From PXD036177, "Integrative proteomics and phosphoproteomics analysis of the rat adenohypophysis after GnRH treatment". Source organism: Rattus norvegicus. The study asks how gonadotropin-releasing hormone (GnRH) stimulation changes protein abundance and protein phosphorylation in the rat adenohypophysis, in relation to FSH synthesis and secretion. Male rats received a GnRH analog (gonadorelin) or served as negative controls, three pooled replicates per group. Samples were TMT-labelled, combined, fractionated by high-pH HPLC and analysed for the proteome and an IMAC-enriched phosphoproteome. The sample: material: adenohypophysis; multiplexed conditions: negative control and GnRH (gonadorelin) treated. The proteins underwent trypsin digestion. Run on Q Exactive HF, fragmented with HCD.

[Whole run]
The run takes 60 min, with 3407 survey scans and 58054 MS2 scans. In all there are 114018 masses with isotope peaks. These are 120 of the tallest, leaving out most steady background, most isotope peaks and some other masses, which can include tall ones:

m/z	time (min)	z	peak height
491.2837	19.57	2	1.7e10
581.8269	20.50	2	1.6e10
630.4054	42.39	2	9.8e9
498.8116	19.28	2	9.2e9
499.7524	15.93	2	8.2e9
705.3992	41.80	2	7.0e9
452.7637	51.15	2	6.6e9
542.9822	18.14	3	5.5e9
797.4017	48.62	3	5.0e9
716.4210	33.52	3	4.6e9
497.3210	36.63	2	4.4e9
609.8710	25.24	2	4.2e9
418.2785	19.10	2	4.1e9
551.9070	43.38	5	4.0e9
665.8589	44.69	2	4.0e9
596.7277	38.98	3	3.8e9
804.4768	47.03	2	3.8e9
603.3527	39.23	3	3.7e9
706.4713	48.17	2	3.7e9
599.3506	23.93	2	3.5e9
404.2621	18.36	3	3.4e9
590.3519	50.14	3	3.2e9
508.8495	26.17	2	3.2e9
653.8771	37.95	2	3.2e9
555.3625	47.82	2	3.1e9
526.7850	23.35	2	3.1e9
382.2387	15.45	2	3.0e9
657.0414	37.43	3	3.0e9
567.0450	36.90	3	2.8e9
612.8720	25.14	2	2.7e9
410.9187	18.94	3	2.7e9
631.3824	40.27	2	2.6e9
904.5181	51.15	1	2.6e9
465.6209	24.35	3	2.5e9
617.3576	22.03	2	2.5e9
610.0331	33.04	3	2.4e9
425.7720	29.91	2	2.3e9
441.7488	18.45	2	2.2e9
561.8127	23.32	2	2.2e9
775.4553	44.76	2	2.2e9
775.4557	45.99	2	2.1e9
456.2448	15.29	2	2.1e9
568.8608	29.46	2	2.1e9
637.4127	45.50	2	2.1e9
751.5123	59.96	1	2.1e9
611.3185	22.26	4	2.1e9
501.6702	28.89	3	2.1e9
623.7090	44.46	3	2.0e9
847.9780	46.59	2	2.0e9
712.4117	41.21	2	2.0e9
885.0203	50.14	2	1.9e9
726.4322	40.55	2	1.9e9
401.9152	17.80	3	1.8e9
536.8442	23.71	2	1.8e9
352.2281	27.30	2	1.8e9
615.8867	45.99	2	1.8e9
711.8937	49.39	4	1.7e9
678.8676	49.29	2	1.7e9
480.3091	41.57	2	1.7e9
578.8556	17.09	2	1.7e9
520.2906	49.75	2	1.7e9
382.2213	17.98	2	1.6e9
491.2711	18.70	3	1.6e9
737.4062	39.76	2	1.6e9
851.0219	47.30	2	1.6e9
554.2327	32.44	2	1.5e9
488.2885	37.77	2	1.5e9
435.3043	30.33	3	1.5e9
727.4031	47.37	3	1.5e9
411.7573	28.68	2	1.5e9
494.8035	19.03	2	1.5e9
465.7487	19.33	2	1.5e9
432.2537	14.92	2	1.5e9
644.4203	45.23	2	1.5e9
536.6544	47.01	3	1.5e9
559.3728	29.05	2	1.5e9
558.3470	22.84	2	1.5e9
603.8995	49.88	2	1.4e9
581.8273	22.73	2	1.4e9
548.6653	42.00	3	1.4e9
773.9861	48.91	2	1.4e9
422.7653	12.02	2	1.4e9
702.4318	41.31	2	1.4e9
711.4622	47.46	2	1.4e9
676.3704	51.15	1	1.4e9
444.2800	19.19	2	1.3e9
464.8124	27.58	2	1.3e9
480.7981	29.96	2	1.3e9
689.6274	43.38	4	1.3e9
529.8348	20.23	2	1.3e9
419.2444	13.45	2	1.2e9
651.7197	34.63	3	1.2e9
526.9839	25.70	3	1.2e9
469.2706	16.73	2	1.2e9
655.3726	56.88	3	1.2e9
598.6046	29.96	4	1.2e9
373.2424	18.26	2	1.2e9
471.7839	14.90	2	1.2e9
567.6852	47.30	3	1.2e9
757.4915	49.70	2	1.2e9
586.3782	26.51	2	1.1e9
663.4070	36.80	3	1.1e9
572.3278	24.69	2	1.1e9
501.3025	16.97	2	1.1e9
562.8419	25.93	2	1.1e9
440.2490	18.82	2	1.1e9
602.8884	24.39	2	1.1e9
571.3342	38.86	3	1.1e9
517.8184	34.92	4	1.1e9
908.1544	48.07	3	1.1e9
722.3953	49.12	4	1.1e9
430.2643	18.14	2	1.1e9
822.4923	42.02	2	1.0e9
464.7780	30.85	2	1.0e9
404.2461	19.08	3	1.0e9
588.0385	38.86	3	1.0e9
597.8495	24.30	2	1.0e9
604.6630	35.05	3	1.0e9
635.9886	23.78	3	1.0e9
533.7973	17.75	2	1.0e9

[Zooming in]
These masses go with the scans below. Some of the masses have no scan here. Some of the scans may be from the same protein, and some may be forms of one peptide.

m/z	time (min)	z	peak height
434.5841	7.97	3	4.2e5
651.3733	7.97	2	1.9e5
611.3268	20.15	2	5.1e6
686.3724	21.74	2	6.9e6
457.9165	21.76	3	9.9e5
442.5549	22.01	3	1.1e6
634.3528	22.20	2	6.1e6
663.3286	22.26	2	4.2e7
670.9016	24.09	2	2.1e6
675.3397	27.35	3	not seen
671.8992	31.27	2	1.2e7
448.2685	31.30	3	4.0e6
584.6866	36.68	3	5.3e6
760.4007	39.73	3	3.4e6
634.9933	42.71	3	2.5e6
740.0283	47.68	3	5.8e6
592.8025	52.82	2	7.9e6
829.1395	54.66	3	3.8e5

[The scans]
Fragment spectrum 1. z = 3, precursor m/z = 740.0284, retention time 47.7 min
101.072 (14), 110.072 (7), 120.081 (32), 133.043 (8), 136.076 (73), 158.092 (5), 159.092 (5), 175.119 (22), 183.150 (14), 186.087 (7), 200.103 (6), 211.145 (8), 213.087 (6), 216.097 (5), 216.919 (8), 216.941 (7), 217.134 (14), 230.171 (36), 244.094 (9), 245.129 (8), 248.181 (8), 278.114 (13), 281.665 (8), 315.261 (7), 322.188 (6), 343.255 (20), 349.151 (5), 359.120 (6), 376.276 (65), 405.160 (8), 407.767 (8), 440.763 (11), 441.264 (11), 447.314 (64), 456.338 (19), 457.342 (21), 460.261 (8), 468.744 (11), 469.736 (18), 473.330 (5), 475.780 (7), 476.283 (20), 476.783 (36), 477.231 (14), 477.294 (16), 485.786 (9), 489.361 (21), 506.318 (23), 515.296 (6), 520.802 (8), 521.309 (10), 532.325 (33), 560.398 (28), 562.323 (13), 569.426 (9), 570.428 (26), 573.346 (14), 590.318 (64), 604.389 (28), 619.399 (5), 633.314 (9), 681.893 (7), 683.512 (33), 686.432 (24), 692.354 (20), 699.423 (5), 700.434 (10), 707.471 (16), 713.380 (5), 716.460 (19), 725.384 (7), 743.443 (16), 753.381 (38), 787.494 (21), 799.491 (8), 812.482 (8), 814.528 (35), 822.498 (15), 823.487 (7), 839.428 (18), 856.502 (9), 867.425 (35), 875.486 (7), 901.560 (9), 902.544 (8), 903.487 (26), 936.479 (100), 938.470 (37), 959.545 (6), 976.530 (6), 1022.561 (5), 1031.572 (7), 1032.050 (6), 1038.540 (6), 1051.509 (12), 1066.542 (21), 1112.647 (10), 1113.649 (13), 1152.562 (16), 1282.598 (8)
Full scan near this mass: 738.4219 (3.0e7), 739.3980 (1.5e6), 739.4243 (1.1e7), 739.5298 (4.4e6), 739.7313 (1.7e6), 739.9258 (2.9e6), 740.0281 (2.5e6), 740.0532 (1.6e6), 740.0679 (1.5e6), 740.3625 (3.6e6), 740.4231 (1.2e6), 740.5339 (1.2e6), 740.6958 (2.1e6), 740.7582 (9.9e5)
Sequences that fit:
1. [+229.1629]-SC[+57.0215]IYNAQTDPFC[+57.0215]PIFR | 99%
Fragment ions: {"175.119": "y1 +R", "322.188": "y2 +F", "532.325": "y4 +PI", "692.354": "y5 +C[+57.0215]", "839.428": "y6 +F", "936.479": "y7 +P", "468.744": "y7^2", "1051.509": "y8 +D", "1152.562": "y9 +T", "477.231": "b2 +[+229.1629]-SC[+57.0215]", "590.318": "b3 +I", "753.381": "b4 +Y", "867.425": "b5 +N", "938.470": "b6 +A", "1282.598": "b9 +QTD", "158.092": "y1-NH3", "515.296": "y4-NH3", "562.323": "a3", "725.384": "a4", "349.151": "int(YNA)", "405.160": "int(PFC[+57.0215])", "101.072": "imm. Q", "120.081": "imm. F", "133.043": "imm. C(cam)", "136.076": "imm. Y", "230.171": "cleaved tag"}
Further peaks fit a co-eluting peptide: [+229.1629]-TELLGC[+57.0215]YSDQDFLAK[+229.1629] (3+, m/z 740.06): y1 376.276, y2 447.314, b2 460.261, y3 560.398, b3 573.346, b4 686.432, y4 707.471, y5 822.498, b6 903.487, b7 1066.542

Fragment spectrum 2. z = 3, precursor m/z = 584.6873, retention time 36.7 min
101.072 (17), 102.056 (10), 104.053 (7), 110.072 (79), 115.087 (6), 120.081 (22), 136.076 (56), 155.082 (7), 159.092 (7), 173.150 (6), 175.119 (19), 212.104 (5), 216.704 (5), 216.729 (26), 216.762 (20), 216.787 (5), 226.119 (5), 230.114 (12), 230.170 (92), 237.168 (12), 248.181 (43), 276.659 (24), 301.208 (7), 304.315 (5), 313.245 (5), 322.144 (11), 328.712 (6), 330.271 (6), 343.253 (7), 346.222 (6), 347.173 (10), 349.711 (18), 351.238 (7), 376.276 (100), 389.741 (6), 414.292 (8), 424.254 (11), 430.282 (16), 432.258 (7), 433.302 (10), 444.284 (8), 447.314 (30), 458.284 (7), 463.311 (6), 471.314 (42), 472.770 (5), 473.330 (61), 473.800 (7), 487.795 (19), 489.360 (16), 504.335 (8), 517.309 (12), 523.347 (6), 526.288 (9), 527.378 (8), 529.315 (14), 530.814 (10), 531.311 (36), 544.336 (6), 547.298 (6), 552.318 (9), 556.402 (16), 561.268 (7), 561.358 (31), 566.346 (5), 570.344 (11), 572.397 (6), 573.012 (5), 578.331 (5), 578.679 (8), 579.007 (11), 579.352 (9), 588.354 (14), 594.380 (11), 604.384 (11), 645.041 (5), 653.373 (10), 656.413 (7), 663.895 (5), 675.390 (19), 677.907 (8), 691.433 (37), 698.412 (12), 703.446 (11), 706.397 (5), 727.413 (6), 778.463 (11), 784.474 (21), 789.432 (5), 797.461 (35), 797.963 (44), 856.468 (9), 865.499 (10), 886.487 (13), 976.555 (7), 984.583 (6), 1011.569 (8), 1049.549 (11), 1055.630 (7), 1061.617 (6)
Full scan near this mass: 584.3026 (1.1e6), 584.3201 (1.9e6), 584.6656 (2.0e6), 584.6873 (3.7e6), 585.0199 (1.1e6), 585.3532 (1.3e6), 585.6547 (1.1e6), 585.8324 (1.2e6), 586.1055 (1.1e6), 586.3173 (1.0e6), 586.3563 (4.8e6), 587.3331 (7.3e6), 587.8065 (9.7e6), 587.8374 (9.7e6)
Sequences that fit:
1. [+229.1629]-K[+229.1629]NWSSPFAK[+229.1629] | 99%
Fragment ions: {"376.276": "y1 +K[+229.1629]", "447.314": "y2 +A", "594.380": "y3 +F", "691.433": "y4 +P", "346.222": "y4^2", "778.463": "y5 +S", "389.741": "y5^2", "865.499": "y6 +S", "526.288": "y7^2 +W", "351.238": "b2^2 +[+229.1629]-K[+229.1629]N", "444.284": "b3^2 +W", "487.795": "b4^2 +S", "1061.617": "b5 +S", "531.311": "b5^2", "653.373": "b7^2 +PF", "430.282": "y2-NH3", "424.254": "y6-H2O^2", "578.679": "parent-H2O^3", "579.007": "parent-NH3^3", "120.081": "imm. F", "159.092": "imm. W", "230.170": "cleaved tag"}

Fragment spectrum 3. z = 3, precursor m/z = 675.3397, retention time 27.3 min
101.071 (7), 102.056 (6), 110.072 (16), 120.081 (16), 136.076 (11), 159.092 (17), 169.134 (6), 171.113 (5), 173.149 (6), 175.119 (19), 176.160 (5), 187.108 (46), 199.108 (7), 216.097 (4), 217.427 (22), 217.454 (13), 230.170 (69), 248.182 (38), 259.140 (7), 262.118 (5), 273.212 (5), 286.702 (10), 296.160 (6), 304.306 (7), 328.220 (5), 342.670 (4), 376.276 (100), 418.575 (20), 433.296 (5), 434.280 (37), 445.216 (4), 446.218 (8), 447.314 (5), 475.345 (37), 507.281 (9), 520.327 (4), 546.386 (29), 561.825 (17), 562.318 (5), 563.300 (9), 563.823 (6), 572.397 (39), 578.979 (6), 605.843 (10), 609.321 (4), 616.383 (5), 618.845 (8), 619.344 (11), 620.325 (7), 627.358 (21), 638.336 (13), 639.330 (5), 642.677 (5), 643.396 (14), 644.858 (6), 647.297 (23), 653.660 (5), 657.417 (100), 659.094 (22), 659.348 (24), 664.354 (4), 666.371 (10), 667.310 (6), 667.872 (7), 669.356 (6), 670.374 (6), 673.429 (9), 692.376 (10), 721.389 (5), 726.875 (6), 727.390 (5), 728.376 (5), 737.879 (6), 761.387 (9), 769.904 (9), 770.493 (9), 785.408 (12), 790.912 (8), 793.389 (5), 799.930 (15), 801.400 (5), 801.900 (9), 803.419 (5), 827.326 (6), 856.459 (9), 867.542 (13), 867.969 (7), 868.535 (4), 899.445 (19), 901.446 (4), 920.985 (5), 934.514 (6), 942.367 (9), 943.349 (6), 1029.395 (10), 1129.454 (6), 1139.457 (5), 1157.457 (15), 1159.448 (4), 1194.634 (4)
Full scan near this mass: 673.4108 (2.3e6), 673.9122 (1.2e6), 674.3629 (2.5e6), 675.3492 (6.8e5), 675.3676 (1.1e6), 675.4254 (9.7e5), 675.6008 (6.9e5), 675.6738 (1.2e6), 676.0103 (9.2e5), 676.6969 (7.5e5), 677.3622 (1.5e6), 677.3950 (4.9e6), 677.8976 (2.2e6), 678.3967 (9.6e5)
Sequences that fit:
1. [+229.1629]-YC[+57.0215]NC[+57.0215]N[+0.9840]SQPPTPVK[+229.1629] | 98%
Fragment ions: {"376.276": "y1 +K[+229.1629]", "475.345": "y2 +V", "572.397": "y3 +P", "286.702": "y3^2", "770.493": "y5 +PT", "867.542": "y6 +P", "434.280": "y6^2", "667.310": "b3 +[+229.1629]-YC[+57.0215]N", "827.326": "b4 +C[+57.0215]", "942.367": "b5 +N[+0.9840]", "1029.395": "b6 +S", "1157.457": "b7 +Q", "328.220": "y4-H2O^2", "1139.457": "b7-H2O", "296.160": "int(PPT)", "101.071": "imm. Q", "136.076": "imm. Y", "230.170": "cleaved tag"}

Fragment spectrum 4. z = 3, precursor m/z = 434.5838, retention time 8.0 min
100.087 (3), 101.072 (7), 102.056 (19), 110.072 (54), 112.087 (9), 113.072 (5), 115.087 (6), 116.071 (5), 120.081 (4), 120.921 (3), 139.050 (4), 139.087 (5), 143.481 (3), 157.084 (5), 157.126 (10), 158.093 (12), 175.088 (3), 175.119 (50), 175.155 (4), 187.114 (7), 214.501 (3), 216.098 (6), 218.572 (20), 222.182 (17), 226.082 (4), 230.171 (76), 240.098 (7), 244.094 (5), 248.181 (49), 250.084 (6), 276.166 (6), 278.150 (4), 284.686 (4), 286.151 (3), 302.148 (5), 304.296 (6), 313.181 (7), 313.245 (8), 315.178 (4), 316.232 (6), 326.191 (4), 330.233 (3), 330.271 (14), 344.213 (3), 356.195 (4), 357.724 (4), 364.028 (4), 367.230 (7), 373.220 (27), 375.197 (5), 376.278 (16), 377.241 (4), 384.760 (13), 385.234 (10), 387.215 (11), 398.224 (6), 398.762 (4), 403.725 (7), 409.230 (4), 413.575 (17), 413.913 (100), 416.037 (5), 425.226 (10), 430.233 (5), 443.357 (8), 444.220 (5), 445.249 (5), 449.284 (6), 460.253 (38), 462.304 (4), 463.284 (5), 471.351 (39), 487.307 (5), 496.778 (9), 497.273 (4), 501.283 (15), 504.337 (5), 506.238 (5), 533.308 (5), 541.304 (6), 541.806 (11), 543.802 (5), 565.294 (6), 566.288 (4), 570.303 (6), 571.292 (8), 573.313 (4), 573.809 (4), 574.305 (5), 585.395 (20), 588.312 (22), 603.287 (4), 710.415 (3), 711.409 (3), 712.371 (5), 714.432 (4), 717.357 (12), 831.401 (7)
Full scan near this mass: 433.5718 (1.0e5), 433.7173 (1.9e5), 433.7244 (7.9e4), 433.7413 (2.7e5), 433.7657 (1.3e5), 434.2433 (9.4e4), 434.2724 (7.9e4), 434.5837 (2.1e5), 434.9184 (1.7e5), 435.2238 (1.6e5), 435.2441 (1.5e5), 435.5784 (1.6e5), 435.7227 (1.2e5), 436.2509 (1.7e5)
Sequences that fit:
1. K[+229.1629]LNEQSPTR | 95%
Fragment ions: {"175.119": "y1 +R", "276.166": "y2 +T", "373.220": "y3 +P", "187.114": "y3^2", "460.253": "y4 +S", "588.312": "y5 +Q", "717.357": "y6 +E", "831.401": "y7 +N", "471.351": "b2 +K[+229.1629]L", "585.395": "b3 +N", "714.432": "b4 +E", "357.724": "b4^2", "158.093": "y1-NH3", "356.195": "y3-NH3", "570.303": "y5-H2O", "284.686": "b3-NH3^2", "330.271": "a1", "443.357": "a2", "101.072": "imm. Q", "102.056": "imm. E", "112.087": "imm. R-NH3", "230.171": "cleaved tag"}

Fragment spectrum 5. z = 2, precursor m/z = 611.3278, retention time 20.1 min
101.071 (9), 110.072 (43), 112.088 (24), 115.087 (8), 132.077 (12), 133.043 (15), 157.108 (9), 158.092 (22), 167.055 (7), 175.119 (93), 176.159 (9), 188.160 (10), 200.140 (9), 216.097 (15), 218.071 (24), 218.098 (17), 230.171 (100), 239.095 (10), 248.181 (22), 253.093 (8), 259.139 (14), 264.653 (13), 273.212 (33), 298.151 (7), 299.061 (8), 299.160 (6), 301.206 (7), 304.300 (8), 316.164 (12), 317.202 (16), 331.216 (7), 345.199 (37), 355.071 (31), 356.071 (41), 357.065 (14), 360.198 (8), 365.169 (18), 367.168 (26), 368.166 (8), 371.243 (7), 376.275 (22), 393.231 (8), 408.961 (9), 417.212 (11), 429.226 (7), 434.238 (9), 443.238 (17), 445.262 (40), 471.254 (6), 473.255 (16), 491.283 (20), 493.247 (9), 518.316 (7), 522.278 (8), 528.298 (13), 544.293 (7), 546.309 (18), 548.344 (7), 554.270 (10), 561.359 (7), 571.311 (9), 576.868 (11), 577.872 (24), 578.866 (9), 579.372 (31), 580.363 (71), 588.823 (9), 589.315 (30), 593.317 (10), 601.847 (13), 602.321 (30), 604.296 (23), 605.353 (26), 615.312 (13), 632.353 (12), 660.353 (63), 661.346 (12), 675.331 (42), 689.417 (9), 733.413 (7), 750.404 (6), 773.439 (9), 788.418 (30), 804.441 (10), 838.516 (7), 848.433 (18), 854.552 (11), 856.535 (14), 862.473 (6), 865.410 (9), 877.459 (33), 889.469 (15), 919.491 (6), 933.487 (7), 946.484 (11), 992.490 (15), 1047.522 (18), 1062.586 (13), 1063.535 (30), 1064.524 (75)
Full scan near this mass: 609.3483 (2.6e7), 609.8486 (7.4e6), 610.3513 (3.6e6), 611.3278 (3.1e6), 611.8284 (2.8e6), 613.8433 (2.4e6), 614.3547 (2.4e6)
Sequences that fit:
1. [+229.1629]-DQMAITGTR | 99%
Fragment ions: {"175.119": "y1 +R", "434.238": "y4 +TGT", "877.459": "y8", "345.199": "b1 +[+229.1629]-D", "473.255": "b2 +Q", "604.296": "b3 +M", "675.331": "b4 +A", "788.418": "b5 +I", "889.469": "b6 +T", "946.484": "b7 +G", "1047.522": "b8 +T", "157.108": "y1-H2O", "158.092": "y1-NH3", "259.139": "y2-NH3", "316.164": "y3-NH3", "417.212": "y4-NH3", "317.202": "a1", "445.262": "a2", "602.321": "parent-H2O^2", "101.071": "imm. Q", "112.088": "imm. R-NH3", "230.171": "cleaved tag"}

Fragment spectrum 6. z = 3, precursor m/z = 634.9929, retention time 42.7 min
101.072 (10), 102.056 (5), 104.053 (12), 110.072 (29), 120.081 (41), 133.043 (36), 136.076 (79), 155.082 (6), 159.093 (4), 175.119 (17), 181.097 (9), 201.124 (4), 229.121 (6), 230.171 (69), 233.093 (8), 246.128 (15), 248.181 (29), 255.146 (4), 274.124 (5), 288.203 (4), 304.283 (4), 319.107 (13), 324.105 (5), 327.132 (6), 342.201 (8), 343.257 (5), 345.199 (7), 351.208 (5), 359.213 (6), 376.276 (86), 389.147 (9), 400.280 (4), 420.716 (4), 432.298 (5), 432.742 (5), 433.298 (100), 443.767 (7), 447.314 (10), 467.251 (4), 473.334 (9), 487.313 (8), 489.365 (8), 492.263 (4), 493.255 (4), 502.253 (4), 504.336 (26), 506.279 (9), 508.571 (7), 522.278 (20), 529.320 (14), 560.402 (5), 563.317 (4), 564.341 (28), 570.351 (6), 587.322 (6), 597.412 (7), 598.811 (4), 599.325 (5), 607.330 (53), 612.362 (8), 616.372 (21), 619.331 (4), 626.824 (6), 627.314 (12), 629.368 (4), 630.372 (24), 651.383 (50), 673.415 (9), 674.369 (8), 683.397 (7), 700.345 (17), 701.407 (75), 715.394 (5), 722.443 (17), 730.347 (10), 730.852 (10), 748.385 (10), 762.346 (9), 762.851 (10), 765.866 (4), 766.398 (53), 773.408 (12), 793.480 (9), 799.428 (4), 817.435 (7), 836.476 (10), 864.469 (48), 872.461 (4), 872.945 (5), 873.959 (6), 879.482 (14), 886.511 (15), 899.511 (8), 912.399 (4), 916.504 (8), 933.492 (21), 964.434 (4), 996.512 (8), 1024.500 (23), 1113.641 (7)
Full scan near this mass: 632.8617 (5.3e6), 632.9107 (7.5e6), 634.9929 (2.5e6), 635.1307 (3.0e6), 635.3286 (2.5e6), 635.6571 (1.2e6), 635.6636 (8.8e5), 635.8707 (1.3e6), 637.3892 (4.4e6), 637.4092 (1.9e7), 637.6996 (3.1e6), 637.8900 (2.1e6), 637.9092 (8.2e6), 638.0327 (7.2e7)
Sequences that fit:
1. [+229.1629]-GLETAYC[+57.0215]IDSMGK[+229.1629] | 90%
Fragment ions: {"376.276": "y1 +K[+229.1629]", "433.298": "y2 +G", "564.341": "y3 +M", "766.398": "y5 +DS", "879.482": "y6 +I", "400.280": "b2 +[+229.1629]-GL", "529.320": "b3 +E", "630.372": "b4 +T", "701.407": "b5 +A", "864.469": "b6 +Y", "1024.500": "b7 +C[+57.0215]", "748.385": "y5-H2O", "612.362": "b4-H2O", "683.397": "b5-H2O", "673.415": "a5", "836.476": "a6", "996.512": "a7", "201.124": "int(ID-CO)", "229.121": "int(ID)", "246.128": "int(C[+57.0215]I-CO)", "274.124": "int(C[+57.0215]I)", "324.105": "int(YC[+57.0215])", "389.147": "int(C[+57.0215]ID)", "102.056": "imm. E", "104.053": "imm. M", "133.043": "imm. C(cam)", "136.076": "imm. Y", "230.171": "cleaved tag"}

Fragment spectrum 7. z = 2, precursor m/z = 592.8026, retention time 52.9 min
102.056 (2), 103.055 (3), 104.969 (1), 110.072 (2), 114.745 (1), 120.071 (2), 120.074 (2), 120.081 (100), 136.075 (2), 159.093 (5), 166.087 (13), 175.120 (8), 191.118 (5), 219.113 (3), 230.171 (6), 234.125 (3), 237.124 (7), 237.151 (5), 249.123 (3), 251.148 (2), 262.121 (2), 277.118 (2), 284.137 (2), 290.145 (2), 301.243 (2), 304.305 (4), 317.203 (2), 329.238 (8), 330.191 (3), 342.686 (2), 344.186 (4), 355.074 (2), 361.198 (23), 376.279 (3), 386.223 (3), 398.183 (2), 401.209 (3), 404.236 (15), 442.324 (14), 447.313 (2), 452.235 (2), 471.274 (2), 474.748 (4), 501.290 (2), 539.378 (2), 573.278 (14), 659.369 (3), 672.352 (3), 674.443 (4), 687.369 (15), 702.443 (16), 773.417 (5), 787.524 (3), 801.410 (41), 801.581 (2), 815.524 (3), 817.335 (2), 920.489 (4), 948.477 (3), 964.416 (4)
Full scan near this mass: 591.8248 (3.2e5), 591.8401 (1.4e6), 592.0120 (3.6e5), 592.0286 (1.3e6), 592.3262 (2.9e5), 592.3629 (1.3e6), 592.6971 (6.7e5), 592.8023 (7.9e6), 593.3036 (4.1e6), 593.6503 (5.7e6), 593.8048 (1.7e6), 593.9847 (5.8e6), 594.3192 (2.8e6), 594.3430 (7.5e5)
Sequences that fit:
1. [+229.1629]-SSPWNFAF | 99%
Fragment ions: {"166.087": "y1 +F", "237.124": "y2 +A", "317.203": "b1 +[+229.1629]-S", "404.236": "b2 +S", "501.290": "b3 +P", "687.369": "b4 +W", "801.410": "b5 +N", "948.477": "b6 +F", "219.113": "y2-H2O", "386.223": "b2-H2O", "659.369": "a4", "773.417": "a5", "920.489": "a6", "234.125": "int(NF-CO)", "262.121": "int(NF)", "398.183": "int(PWN)", "120.081": "imm. F", "159.093": "imm. W", "230.171": "cleaved tag"}

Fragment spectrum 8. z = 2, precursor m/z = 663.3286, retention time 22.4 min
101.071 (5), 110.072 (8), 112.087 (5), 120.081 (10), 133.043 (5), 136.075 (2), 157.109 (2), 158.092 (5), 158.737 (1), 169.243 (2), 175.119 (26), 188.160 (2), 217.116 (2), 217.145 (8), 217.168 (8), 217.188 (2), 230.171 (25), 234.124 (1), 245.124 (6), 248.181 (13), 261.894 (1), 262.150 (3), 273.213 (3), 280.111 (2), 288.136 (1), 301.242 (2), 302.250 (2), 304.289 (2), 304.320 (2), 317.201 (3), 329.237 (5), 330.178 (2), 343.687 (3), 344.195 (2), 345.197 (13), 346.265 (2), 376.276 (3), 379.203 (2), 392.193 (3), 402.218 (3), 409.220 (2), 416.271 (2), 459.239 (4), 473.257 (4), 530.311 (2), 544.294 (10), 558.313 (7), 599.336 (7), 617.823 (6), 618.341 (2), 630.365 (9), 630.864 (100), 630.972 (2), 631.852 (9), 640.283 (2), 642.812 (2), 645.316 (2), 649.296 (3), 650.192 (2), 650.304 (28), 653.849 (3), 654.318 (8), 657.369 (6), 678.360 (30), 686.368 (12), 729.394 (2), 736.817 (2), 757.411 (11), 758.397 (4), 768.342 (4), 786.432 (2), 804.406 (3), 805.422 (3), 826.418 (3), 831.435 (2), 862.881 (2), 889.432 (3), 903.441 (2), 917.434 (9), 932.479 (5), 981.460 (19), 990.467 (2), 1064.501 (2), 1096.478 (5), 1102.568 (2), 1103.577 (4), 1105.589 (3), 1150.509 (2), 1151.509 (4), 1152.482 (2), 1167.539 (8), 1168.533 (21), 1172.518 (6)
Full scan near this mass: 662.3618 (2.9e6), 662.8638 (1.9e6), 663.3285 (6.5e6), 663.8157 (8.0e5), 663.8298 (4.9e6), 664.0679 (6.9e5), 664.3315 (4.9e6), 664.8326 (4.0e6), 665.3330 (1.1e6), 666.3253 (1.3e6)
Sequences that fit:
1. [+229.1629]-DGGVQAC[+57.0215]FSR | 99%
Fragment ions: {"175.119": "y1 +R", "262.150": "y2 +S", "409.220": "y3 +F", "640.283": "y5 +AC[+57.0215]", "768.342": "y6 +Q", "981.460": "y9 +GGV", "345.197": "b1 +[+229.1629]-D", "402.218": "b2 +G", "459.239": "b3 +G", "558.313": "b4 +V", "686.368": "b5 +Q", "757.411": "b6 +A", "917.434": "b7 +C[+57.0215]", "1064.501": "b8 +F", "157.109": "y1-H2O", "158.092": "y1-NH3", "245.124": "y2-NH3", "392.193": "y3-NH3", "317.201": "a1", "530.311": "a4", "654.318": "parent-H2O^2", "101.071": "imm. Q", "112.087": "imm. R-NH3", "120.081": "imm. F", "133.043": "imm. C(cam)", "230.171": "cleaved tag"}

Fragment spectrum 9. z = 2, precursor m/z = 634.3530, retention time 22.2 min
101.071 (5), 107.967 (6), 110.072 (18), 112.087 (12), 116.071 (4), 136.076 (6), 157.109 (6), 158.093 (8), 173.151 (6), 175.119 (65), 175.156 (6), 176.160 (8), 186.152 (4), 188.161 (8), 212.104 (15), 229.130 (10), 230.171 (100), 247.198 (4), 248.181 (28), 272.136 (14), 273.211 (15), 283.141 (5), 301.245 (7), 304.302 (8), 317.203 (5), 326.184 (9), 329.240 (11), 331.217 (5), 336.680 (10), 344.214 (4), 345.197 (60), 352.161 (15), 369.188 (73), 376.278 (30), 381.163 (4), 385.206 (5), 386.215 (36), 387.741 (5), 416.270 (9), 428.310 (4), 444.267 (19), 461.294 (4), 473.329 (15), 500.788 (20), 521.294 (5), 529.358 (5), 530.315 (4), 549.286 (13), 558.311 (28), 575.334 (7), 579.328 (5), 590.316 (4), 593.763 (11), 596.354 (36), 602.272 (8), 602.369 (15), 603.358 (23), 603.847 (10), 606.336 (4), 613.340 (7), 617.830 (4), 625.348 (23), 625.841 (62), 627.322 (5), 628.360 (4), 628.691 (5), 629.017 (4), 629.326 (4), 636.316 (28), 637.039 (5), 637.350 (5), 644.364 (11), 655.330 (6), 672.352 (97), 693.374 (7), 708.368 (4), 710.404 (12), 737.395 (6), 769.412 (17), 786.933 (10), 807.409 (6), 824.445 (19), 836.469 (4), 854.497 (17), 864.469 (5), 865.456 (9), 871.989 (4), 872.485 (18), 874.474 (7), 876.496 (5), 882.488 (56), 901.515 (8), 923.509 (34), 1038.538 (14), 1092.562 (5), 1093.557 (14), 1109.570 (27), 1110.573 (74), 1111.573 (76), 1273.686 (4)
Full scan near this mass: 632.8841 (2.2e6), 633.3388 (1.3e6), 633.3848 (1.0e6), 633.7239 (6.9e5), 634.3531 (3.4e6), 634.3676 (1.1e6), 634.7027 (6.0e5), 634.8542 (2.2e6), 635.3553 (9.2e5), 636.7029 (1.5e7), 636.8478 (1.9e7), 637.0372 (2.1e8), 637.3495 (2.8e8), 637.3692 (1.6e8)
Sequences that fit:
1. [+229.1629]-DVNNPLPNR | 99%
Fragment ions: {"175.119": "y1 +R", "386.215": "y3 +PN", "596.354": "y5 +PL", "710.404": "y6 +N", "824.445": "y7 +N", "923.509": "y8 +V", "345.197": "b1 +[+229.1629]-D", "444.267": "b2 +V", "558.311": "b3 +N", "672.352": "b4 +N", "769.412": "b5 +P", "882.488": "b6 +L", "157.109": "y1-H2O", "158.093": "y1-NH3", "272.136": "y2-NH3", "369.188": "y3-NH3", "579.328": "y5-NH3", "693.374": "y6-NH3", "807.409": "y7-NH3", "655.330": "b4-NH3", "864.469": "b6-H2O", "865.456": "b6-NH3", "317.203": "a1", "416.270": "a2", "530.315": "a3", "854.497": "a6", "625.348": "parent-H2O^2", "625.841": "parent-NH3^2", "212.104": "int(NP)", "112.087": "imm. R-NH3", "230.171": "cleaved tag"}

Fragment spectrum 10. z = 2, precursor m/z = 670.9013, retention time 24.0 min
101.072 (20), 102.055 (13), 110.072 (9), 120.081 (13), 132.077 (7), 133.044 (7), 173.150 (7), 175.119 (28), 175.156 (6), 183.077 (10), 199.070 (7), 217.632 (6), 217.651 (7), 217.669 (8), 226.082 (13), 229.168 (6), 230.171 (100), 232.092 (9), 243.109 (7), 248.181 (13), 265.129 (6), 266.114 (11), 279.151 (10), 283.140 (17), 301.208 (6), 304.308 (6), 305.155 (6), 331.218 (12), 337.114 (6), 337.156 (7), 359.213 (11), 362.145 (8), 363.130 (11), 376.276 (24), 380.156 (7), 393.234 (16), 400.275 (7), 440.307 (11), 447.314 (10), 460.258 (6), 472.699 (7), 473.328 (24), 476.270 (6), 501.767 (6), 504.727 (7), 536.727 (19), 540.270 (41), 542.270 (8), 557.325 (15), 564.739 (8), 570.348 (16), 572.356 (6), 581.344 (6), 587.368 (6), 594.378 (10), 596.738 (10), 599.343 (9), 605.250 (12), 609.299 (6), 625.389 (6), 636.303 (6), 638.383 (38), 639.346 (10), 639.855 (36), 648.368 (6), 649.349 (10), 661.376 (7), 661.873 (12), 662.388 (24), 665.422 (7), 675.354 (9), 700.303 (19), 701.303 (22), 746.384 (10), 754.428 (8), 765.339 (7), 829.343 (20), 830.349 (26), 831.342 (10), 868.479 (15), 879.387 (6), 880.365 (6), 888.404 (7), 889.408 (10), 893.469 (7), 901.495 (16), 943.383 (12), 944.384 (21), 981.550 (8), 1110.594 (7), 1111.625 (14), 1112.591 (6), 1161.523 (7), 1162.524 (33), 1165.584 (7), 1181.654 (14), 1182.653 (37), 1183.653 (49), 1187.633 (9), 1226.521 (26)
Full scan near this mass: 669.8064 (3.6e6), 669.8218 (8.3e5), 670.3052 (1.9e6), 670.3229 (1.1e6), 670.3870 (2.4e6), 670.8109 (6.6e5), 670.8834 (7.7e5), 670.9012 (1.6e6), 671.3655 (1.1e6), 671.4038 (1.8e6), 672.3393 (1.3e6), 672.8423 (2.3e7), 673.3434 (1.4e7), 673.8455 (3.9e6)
Sequences that fit:
1. [+229.1629]-PLGQENPK[+229.1629] | 65%
Fragment ions: {"376.276": "y1 +K[+229.1629]", "473.328": "y2 +P", "587.368": "y3 +N", "901.495": "y6 +GQE", "440.307": "b2 +[+229.1629]-PL", "625.389": "b4 +GQ", "754.428": "b5 +E", "868.479": "b6 +N", "570.348": "y3-NH3", "662.388": "parent-NH3^2", "101.072": "imm. Q", "102.055": "imm. E", "230.171": "cleaved tag"}

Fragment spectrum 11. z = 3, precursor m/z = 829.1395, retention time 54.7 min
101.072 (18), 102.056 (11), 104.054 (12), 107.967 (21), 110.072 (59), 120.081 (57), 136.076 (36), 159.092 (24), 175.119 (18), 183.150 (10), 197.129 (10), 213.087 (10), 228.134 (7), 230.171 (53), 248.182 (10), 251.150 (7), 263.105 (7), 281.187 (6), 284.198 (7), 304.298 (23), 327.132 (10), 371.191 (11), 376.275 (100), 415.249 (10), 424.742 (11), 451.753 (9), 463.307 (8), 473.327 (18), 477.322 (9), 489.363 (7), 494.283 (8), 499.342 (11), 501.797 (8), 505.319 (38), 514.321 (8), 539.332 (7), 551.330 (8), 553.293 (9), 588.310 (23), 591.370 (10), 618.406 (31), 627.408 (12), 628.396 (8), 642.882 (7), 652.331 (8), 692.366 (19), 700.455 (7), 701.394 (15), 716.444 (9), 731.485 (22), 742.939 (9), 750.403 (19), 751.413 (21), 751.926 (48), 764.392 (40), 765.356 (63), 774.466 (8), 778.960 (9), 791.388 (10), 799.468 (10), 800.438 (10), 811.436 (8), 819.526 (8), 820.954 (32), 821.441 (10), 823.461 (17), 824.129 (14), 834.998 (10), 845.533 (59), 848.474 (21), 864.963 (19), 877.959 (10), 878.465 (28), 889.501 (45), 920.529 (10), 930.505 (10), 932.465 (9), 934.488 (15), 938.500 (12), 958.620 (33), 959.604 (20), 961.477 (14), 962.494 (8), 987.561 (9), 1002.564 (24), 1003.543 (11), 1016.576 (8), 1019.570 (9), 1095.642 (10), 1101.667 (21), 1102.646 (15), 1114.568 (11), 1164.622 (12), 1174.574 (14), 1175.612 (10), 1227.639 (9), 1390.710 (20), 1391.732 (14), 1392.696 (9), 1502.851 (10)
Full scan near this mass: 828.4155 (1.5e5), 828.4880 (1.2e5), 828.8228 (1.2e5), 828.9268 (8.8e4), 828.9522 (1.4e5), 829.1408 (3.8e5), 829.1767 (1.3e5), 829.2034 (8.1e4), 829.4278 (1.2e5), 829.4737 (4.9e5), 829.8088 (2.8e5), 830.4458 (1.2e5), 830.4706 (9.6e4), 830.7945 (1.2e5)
Sequences that fit:
1. [+229.1629]-GQVLFDLVC[+57.0215]EHLNLLEK[+229.1629] | 99%
Fragment ions: {"376.275": "y1 +K[+229.1629]", "505.319": "y2 +E", "618.406": "y3 +L", "731.485": "y4 +L", "845.533": "y5 +N", "958.620": "y6 +L", "415.249": "b2 +[+229.1629]-GQ", "514.321": "b3 +V", "627.408": "b4 +L", "774.466": "b5 +F", "889.501": "b6 +D", "1002.564": "b7 +L", "1101.667": "b8 +V", "1390.710": "b10 +C[+57.0215]E", "764.392": "b11^2 +H", "877.959": "b13^2 +LN", "934.488": "b14^2 +L", "539.332": "y7-H2O^2", "823.461": "parent-NH3^3", "101.072": "imm. Q", "102.056": "imm. E", "110.072": "imm. H", "120.081": "imm. F", "230.171": "cleaved tag"}

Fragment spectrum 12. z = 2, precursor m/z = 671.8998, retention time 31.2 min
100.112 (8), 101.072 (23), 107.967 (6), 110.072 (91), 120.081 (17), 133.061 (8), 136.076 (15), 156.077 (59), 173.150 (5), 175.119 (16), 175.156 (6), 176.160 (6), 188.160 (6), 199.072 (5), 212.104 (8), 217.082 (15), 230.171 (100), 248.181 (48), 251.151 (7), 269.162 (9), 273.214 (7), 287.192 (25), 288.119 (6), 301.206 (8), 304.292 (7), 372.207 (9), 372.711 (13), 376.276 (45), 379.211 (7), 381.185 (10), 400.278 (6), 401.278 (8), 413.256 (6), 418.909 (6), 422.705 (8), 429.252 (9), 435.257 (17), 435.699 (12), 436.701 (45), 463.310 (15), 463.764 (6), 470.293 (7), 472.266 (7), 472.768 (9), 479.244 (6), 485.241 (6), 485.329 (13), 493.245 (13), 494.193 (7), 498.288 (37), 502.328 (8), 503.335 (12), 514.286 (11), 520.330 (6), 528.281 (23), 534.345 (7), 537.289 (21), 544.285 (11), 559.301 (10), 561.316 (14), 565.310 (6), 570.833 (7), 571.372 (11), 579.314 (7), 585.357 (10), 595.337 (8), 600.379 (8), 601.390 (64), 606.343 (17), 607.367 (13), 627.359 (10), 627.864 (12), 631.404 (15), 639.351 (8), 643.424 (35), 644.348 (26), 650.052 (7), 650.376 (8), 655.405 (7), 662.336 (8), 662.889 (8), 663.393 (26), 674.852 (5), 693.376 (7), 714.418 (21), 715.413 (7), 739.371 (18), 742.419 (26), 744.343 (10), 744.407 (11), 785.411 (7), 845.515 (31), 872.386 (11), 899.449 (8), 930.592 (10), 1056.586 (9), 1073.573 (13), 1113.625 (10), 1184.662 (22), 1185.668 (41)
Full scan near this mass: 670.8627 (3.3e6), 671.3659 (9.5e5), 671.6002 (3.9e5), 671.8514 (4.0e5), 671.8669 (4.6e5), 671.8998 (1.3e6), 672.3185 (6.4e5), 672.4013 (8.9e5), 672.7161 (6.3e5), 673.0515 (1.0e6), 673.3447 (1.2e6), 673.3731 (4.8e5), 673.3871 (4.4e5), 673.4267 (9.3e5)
Sequences that fit:
1. [+229.1629]-GPNPFPQK[+229.1629] | 95%
Fragment ions: {"376.276": "y1 +K[+229.1629]", "601.390": "y3 +PQ", "845.515": "y5 +PF", "1056.586": "y7 +PN", "287.192": "b1 +[+229.1629]-G", "498.288": "b3 +PN", "595.337": "b4 +P", "742.419": "b5 +F", "470.293": "a3", "714.418": "a5", "662.889": "parent-H2O^2", "663.393": "parent-NH3^2", "101.072": "imm. Q", "120.081": "imm. F", "230.171": "cleaved tag"}

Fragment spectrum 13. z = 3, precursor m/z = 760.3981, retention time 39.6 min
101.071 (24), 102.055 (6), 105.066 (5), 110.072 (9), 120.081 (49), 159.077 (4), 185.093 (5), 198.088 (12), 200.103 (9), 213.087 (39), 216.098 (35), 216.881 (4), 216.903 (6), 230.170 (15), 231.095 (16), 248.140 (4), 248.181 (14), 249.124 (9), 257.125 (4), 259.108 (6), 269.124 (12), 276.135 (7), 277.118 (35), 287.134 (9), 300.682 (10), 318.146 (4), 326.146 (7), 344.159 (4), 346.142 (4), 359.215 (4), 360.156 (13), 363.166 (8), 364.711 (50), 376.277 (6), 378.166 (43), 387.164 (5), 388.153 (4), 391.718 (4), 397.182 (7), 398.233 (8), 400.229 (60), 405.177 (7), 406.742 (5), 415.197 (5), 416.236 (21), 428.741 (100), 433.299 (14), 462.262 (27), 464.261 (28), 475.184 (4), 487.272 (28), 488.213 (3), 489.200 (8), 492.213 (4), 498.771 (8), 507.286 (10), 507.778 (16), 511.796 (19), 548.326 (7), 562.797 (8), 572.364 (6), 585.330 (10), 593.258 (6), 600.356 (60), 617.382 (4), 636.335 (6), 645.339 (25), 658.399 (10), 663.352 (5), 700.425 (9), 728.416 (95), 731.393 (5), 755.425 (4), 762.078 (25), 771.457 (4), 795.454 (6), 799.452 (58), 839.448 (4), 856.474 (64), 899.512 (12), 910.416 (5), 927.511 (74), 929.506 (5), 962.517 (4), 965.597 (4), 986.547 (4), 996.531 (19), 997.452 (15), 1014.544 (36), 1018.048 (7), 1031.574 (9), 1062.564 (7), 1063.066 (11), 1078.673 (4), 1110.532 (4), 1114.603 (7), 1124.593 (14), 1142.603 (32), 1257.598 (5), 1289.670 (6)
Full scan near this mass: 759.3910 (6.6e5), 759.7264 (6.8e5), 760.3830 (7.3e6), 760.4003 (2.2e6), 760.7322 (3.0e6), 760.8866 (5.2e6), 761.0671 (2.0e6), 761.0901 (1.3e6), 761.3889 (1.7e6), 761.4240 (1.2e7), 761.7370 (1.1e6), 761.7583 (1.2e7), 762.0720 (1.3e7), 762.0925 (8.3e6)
Sequences that fit:
1. [+229.1629]-SEVLHQVFISSC[+57.0215]DN[+0.9840]GK[+229.1629] | 90%
Fragment ions: {"376.277": "y1 +K[+229.1629]", "433.299": "y2 +G", "548.326": "y3 +N[+0.9840]", "663.352": "y4 +D", "910.416": "y6 +SC[+57.0215]", "997.452": "y7 +S", "1110.532": "y8 +I", "1257.598": "y9 +F", "658.399": "b4", "795.454": "b5 +H", "398.233": "b5^2", "462.262": "b6^2 +Q", "511.796": "b7^2 +V", "585.330": "b8^2 +F", "645.339": "y4-H2O", "101.071": "imm. Q", "102.055": "imm. E", "110.072": "imm. H", "120.081": "imm. F", "230.170": "cleaved tag"}

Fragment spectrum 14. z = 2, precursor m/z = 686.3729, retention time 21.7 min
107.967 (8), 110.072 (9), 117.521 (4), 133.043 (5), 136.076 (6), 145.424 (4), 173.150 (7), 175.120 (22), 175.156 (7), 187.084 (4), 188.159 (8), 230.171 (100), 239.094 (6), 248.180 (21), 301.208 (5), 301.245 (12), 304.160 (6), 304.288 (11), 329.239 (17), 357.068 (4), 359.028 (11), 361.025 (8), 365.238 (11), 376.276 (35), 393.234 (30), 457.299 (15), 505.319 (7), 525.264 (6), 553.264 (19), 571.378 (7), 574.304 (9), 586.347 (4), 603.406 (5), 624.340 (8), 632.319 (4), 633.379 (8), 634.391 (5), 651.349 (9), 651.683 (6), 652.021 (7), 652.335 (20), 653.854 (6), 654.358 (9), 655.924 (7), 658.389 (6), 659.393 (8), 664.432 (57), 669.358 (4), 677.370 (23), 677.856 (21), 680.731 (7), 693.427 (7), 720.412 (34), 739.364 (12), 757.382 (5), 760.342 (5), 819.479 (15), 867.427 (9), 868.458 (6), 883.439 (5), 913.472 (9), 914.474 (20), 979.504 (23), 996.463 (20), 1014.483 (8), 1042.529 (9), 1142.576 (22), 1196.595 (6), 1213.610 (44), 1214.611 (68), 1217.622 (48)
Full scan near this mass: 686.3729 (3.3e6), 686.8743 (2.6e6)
Sequences that fit:
1. [+229.1629]-YC[+57.0215]VSQEK[+229.1629] | 99%
Fragment ions: {"376.276": "y1 +K[+229.1629]", "505.319": "y2 +E", "633.379": "y3 +Q", "720.412": "y4 +S", "819.479": "y5 +V", "979.504": "y6 +C[+57.0215]", "393.234": "b1 +[+229.1629]-Y", "553.264": "b2 +C[+57.0215]", "652.335": "b3 +V", "739.364": "b4 +S", "867.427": "b5 +Q", "996.463": "b6 +E", "365.238": "a1", "525.264": "a2", "624.340": "a3", "677.370": "parent-H2O^2", "677.856": "parent-NH3^2", "133.043": "imm. C(cam)", "136.076": "imm. Y", "230.171": "cleaved tag"}

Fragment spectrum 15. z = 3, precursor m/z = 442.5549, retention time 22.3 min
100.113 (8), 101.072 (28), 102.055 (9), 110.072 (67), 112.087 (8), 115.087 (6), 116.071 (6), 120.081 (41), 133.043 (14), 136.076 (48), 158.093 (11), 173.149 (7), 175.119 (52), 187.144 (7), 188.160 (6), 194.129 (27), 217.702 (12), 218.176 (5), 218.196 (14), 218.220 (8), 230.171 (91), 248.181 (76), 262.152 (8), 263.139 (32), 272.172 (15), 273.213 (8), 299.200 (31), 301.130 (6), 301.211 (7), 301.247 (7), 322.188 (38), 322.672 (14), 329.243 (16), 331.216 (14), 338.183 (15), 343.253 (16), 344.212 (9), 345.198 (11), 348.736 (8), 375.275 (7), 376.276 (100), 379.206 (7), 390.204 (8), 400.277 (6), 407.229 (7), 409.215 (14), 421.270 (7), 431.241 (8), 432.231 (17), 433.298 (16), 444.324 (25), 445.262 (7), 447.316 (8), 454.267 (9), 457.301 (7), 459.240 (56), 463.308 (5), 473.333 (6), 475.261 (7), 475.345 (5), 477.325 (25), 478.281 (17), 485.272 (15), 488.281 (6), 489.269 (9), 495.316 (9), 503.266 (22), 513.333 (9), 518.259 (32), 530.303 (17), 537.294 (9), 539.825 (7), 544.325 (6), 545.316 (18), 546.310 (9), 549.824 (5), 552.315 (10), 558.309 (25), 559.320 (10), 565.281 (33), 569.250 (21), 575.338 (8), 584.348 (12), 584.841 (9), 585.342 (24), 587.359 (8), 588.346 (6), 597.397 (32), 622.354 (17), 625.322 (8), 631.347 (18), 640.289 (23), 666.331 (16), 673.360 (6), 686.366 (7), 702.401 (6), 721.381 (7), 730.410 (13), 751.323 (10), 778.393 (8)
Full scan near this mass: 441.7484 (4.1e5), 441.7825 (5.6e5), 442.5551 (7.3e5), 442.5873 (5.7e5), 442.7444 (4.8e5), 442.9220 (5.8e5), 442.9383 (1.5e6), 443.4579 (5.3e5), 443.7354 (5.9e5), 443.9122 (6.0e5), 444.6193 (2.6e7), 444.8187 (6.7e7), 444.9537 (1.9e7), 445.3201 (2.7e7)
Same neutral mass as scan 8, at another charge and at about the same time. Shared peaks include scan 8's b1, b3, b4, b5, y1, y2, y3 and y5.
Sequences that fit:
1. [+229.1629]-DGGVQAC[+57.0215]FSR | 99%
Fragment ions: {"175.119": "y1 +R", "262.152": "y2 +S", "409.215": "y3 +F", "569.250": "y4 +C[+57.0215]", "640.289": "y5 +A", "345.198": "b1 +[+229.1629]-D", "459.240": "b3 +GG", "558.309": "b4 +V", "686.366": "b5 +Q", "158.093": "y1-NH3", "751.323": "y6-NH3", "431.241": "a3", "101.072": "imm. Q", "112.087": "imm. R-NH3", "120.081": "imm. F", "133.043": "imm. C(cam)", "230.171": "cleaved tag"}

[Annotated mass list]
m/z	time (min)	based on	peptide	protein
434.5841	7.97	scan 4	K[+229.1629]LNEQSPTR	Sec22b
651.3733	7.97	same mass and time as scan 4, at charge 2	K[+229.1629]LNEQSPTR	Sec22b
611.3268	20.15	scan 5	[+229.1629]-DQMAITGTR	Zhx2
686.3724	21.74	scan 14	[+229.1629]-YC[+57.0215]VSQEK[+229.1629]	Ubr2
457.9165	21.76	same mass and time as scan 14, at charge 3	[+229.1629]-YC[+57.0215]VSQEK[+229.1629]	Ubr2
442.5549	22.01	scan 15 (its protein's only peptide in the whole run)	[+229.1629]-DGGVQAC[+57.0215]FSR	Gnai3 (rests on one peptide)
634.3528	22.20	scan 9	[+229.1629]-DVNNPLPNR	Galnt7
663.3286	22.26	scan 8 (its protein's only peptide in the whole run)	[+229.1629]-DGGVQAC[+57.0215]FSR	Gnai3 (rests on one peptide)
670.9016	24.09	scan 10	[+229.1629]-PLGQENPK[+229.1629] (uncertain)	Dars2, if the peptide is right
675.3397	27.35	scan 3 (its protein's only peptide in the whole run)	[+229.1629]-YC[+57.0215]NC[+57.0215]N[+0.9840]SQPPTPVK[+229.1629]	Pacs2 (rests on one peptide)
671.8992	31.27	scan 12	[+229.1629]-GPNPFPQK[+229.1629]	Ubr2
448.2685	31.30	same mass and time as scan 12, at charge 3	[+229.1629]-GPNPFPQK[+229.1629]	Ubr2
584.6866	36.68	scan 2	[+229.1629]-K[+229.1629]NWSSPFAK[+229.1629]	Dars2
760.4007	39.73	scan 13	[+229.1629]-SEVLHQVFISSC[+57.0215]DN[+0.9840]GK[+229.1629]	Galnt7
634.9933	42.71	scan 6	[+229.1629]-GLETAYC[+57.0215]IDSMGK[+229.1629]	Galnt7
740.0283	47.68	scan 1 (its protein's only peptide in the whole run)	[+229.1629]-SC[+57.0215]IYNAQTDPFC[+57.0215]PIFR	P2rx4 (rests on one peptide)
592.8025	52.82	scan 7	[+229.1629]-SSPWNFAF	Epb41l1
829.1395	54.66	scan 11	[+229.1629]-GQVLFDLVC[+57.0215]EHLNLLEK[+229.1629]	Epb41l1

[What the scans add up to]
- Scans 6, 9 and 13: 3 peptides of N-acetylgalactosaminyltransferase 7 (Galnt7, Q9R0C5). These scans cover residues 46-54, 539-551 and 629-644 of its 657 residues.
- Scans 7 and 11: 2 peptides of Band 4.1-like protein 1 (Epb41l1, Q9WTP0). These scans cover residues 119-135 and 164-171 of its 879 residues.
- Scans 12 and 14: 2 peptides of E3 ubiquitin-protein ligase (Ubr2, D5MTH0). These scans cover residues 53-60 and 601-607 of its 1755 residues.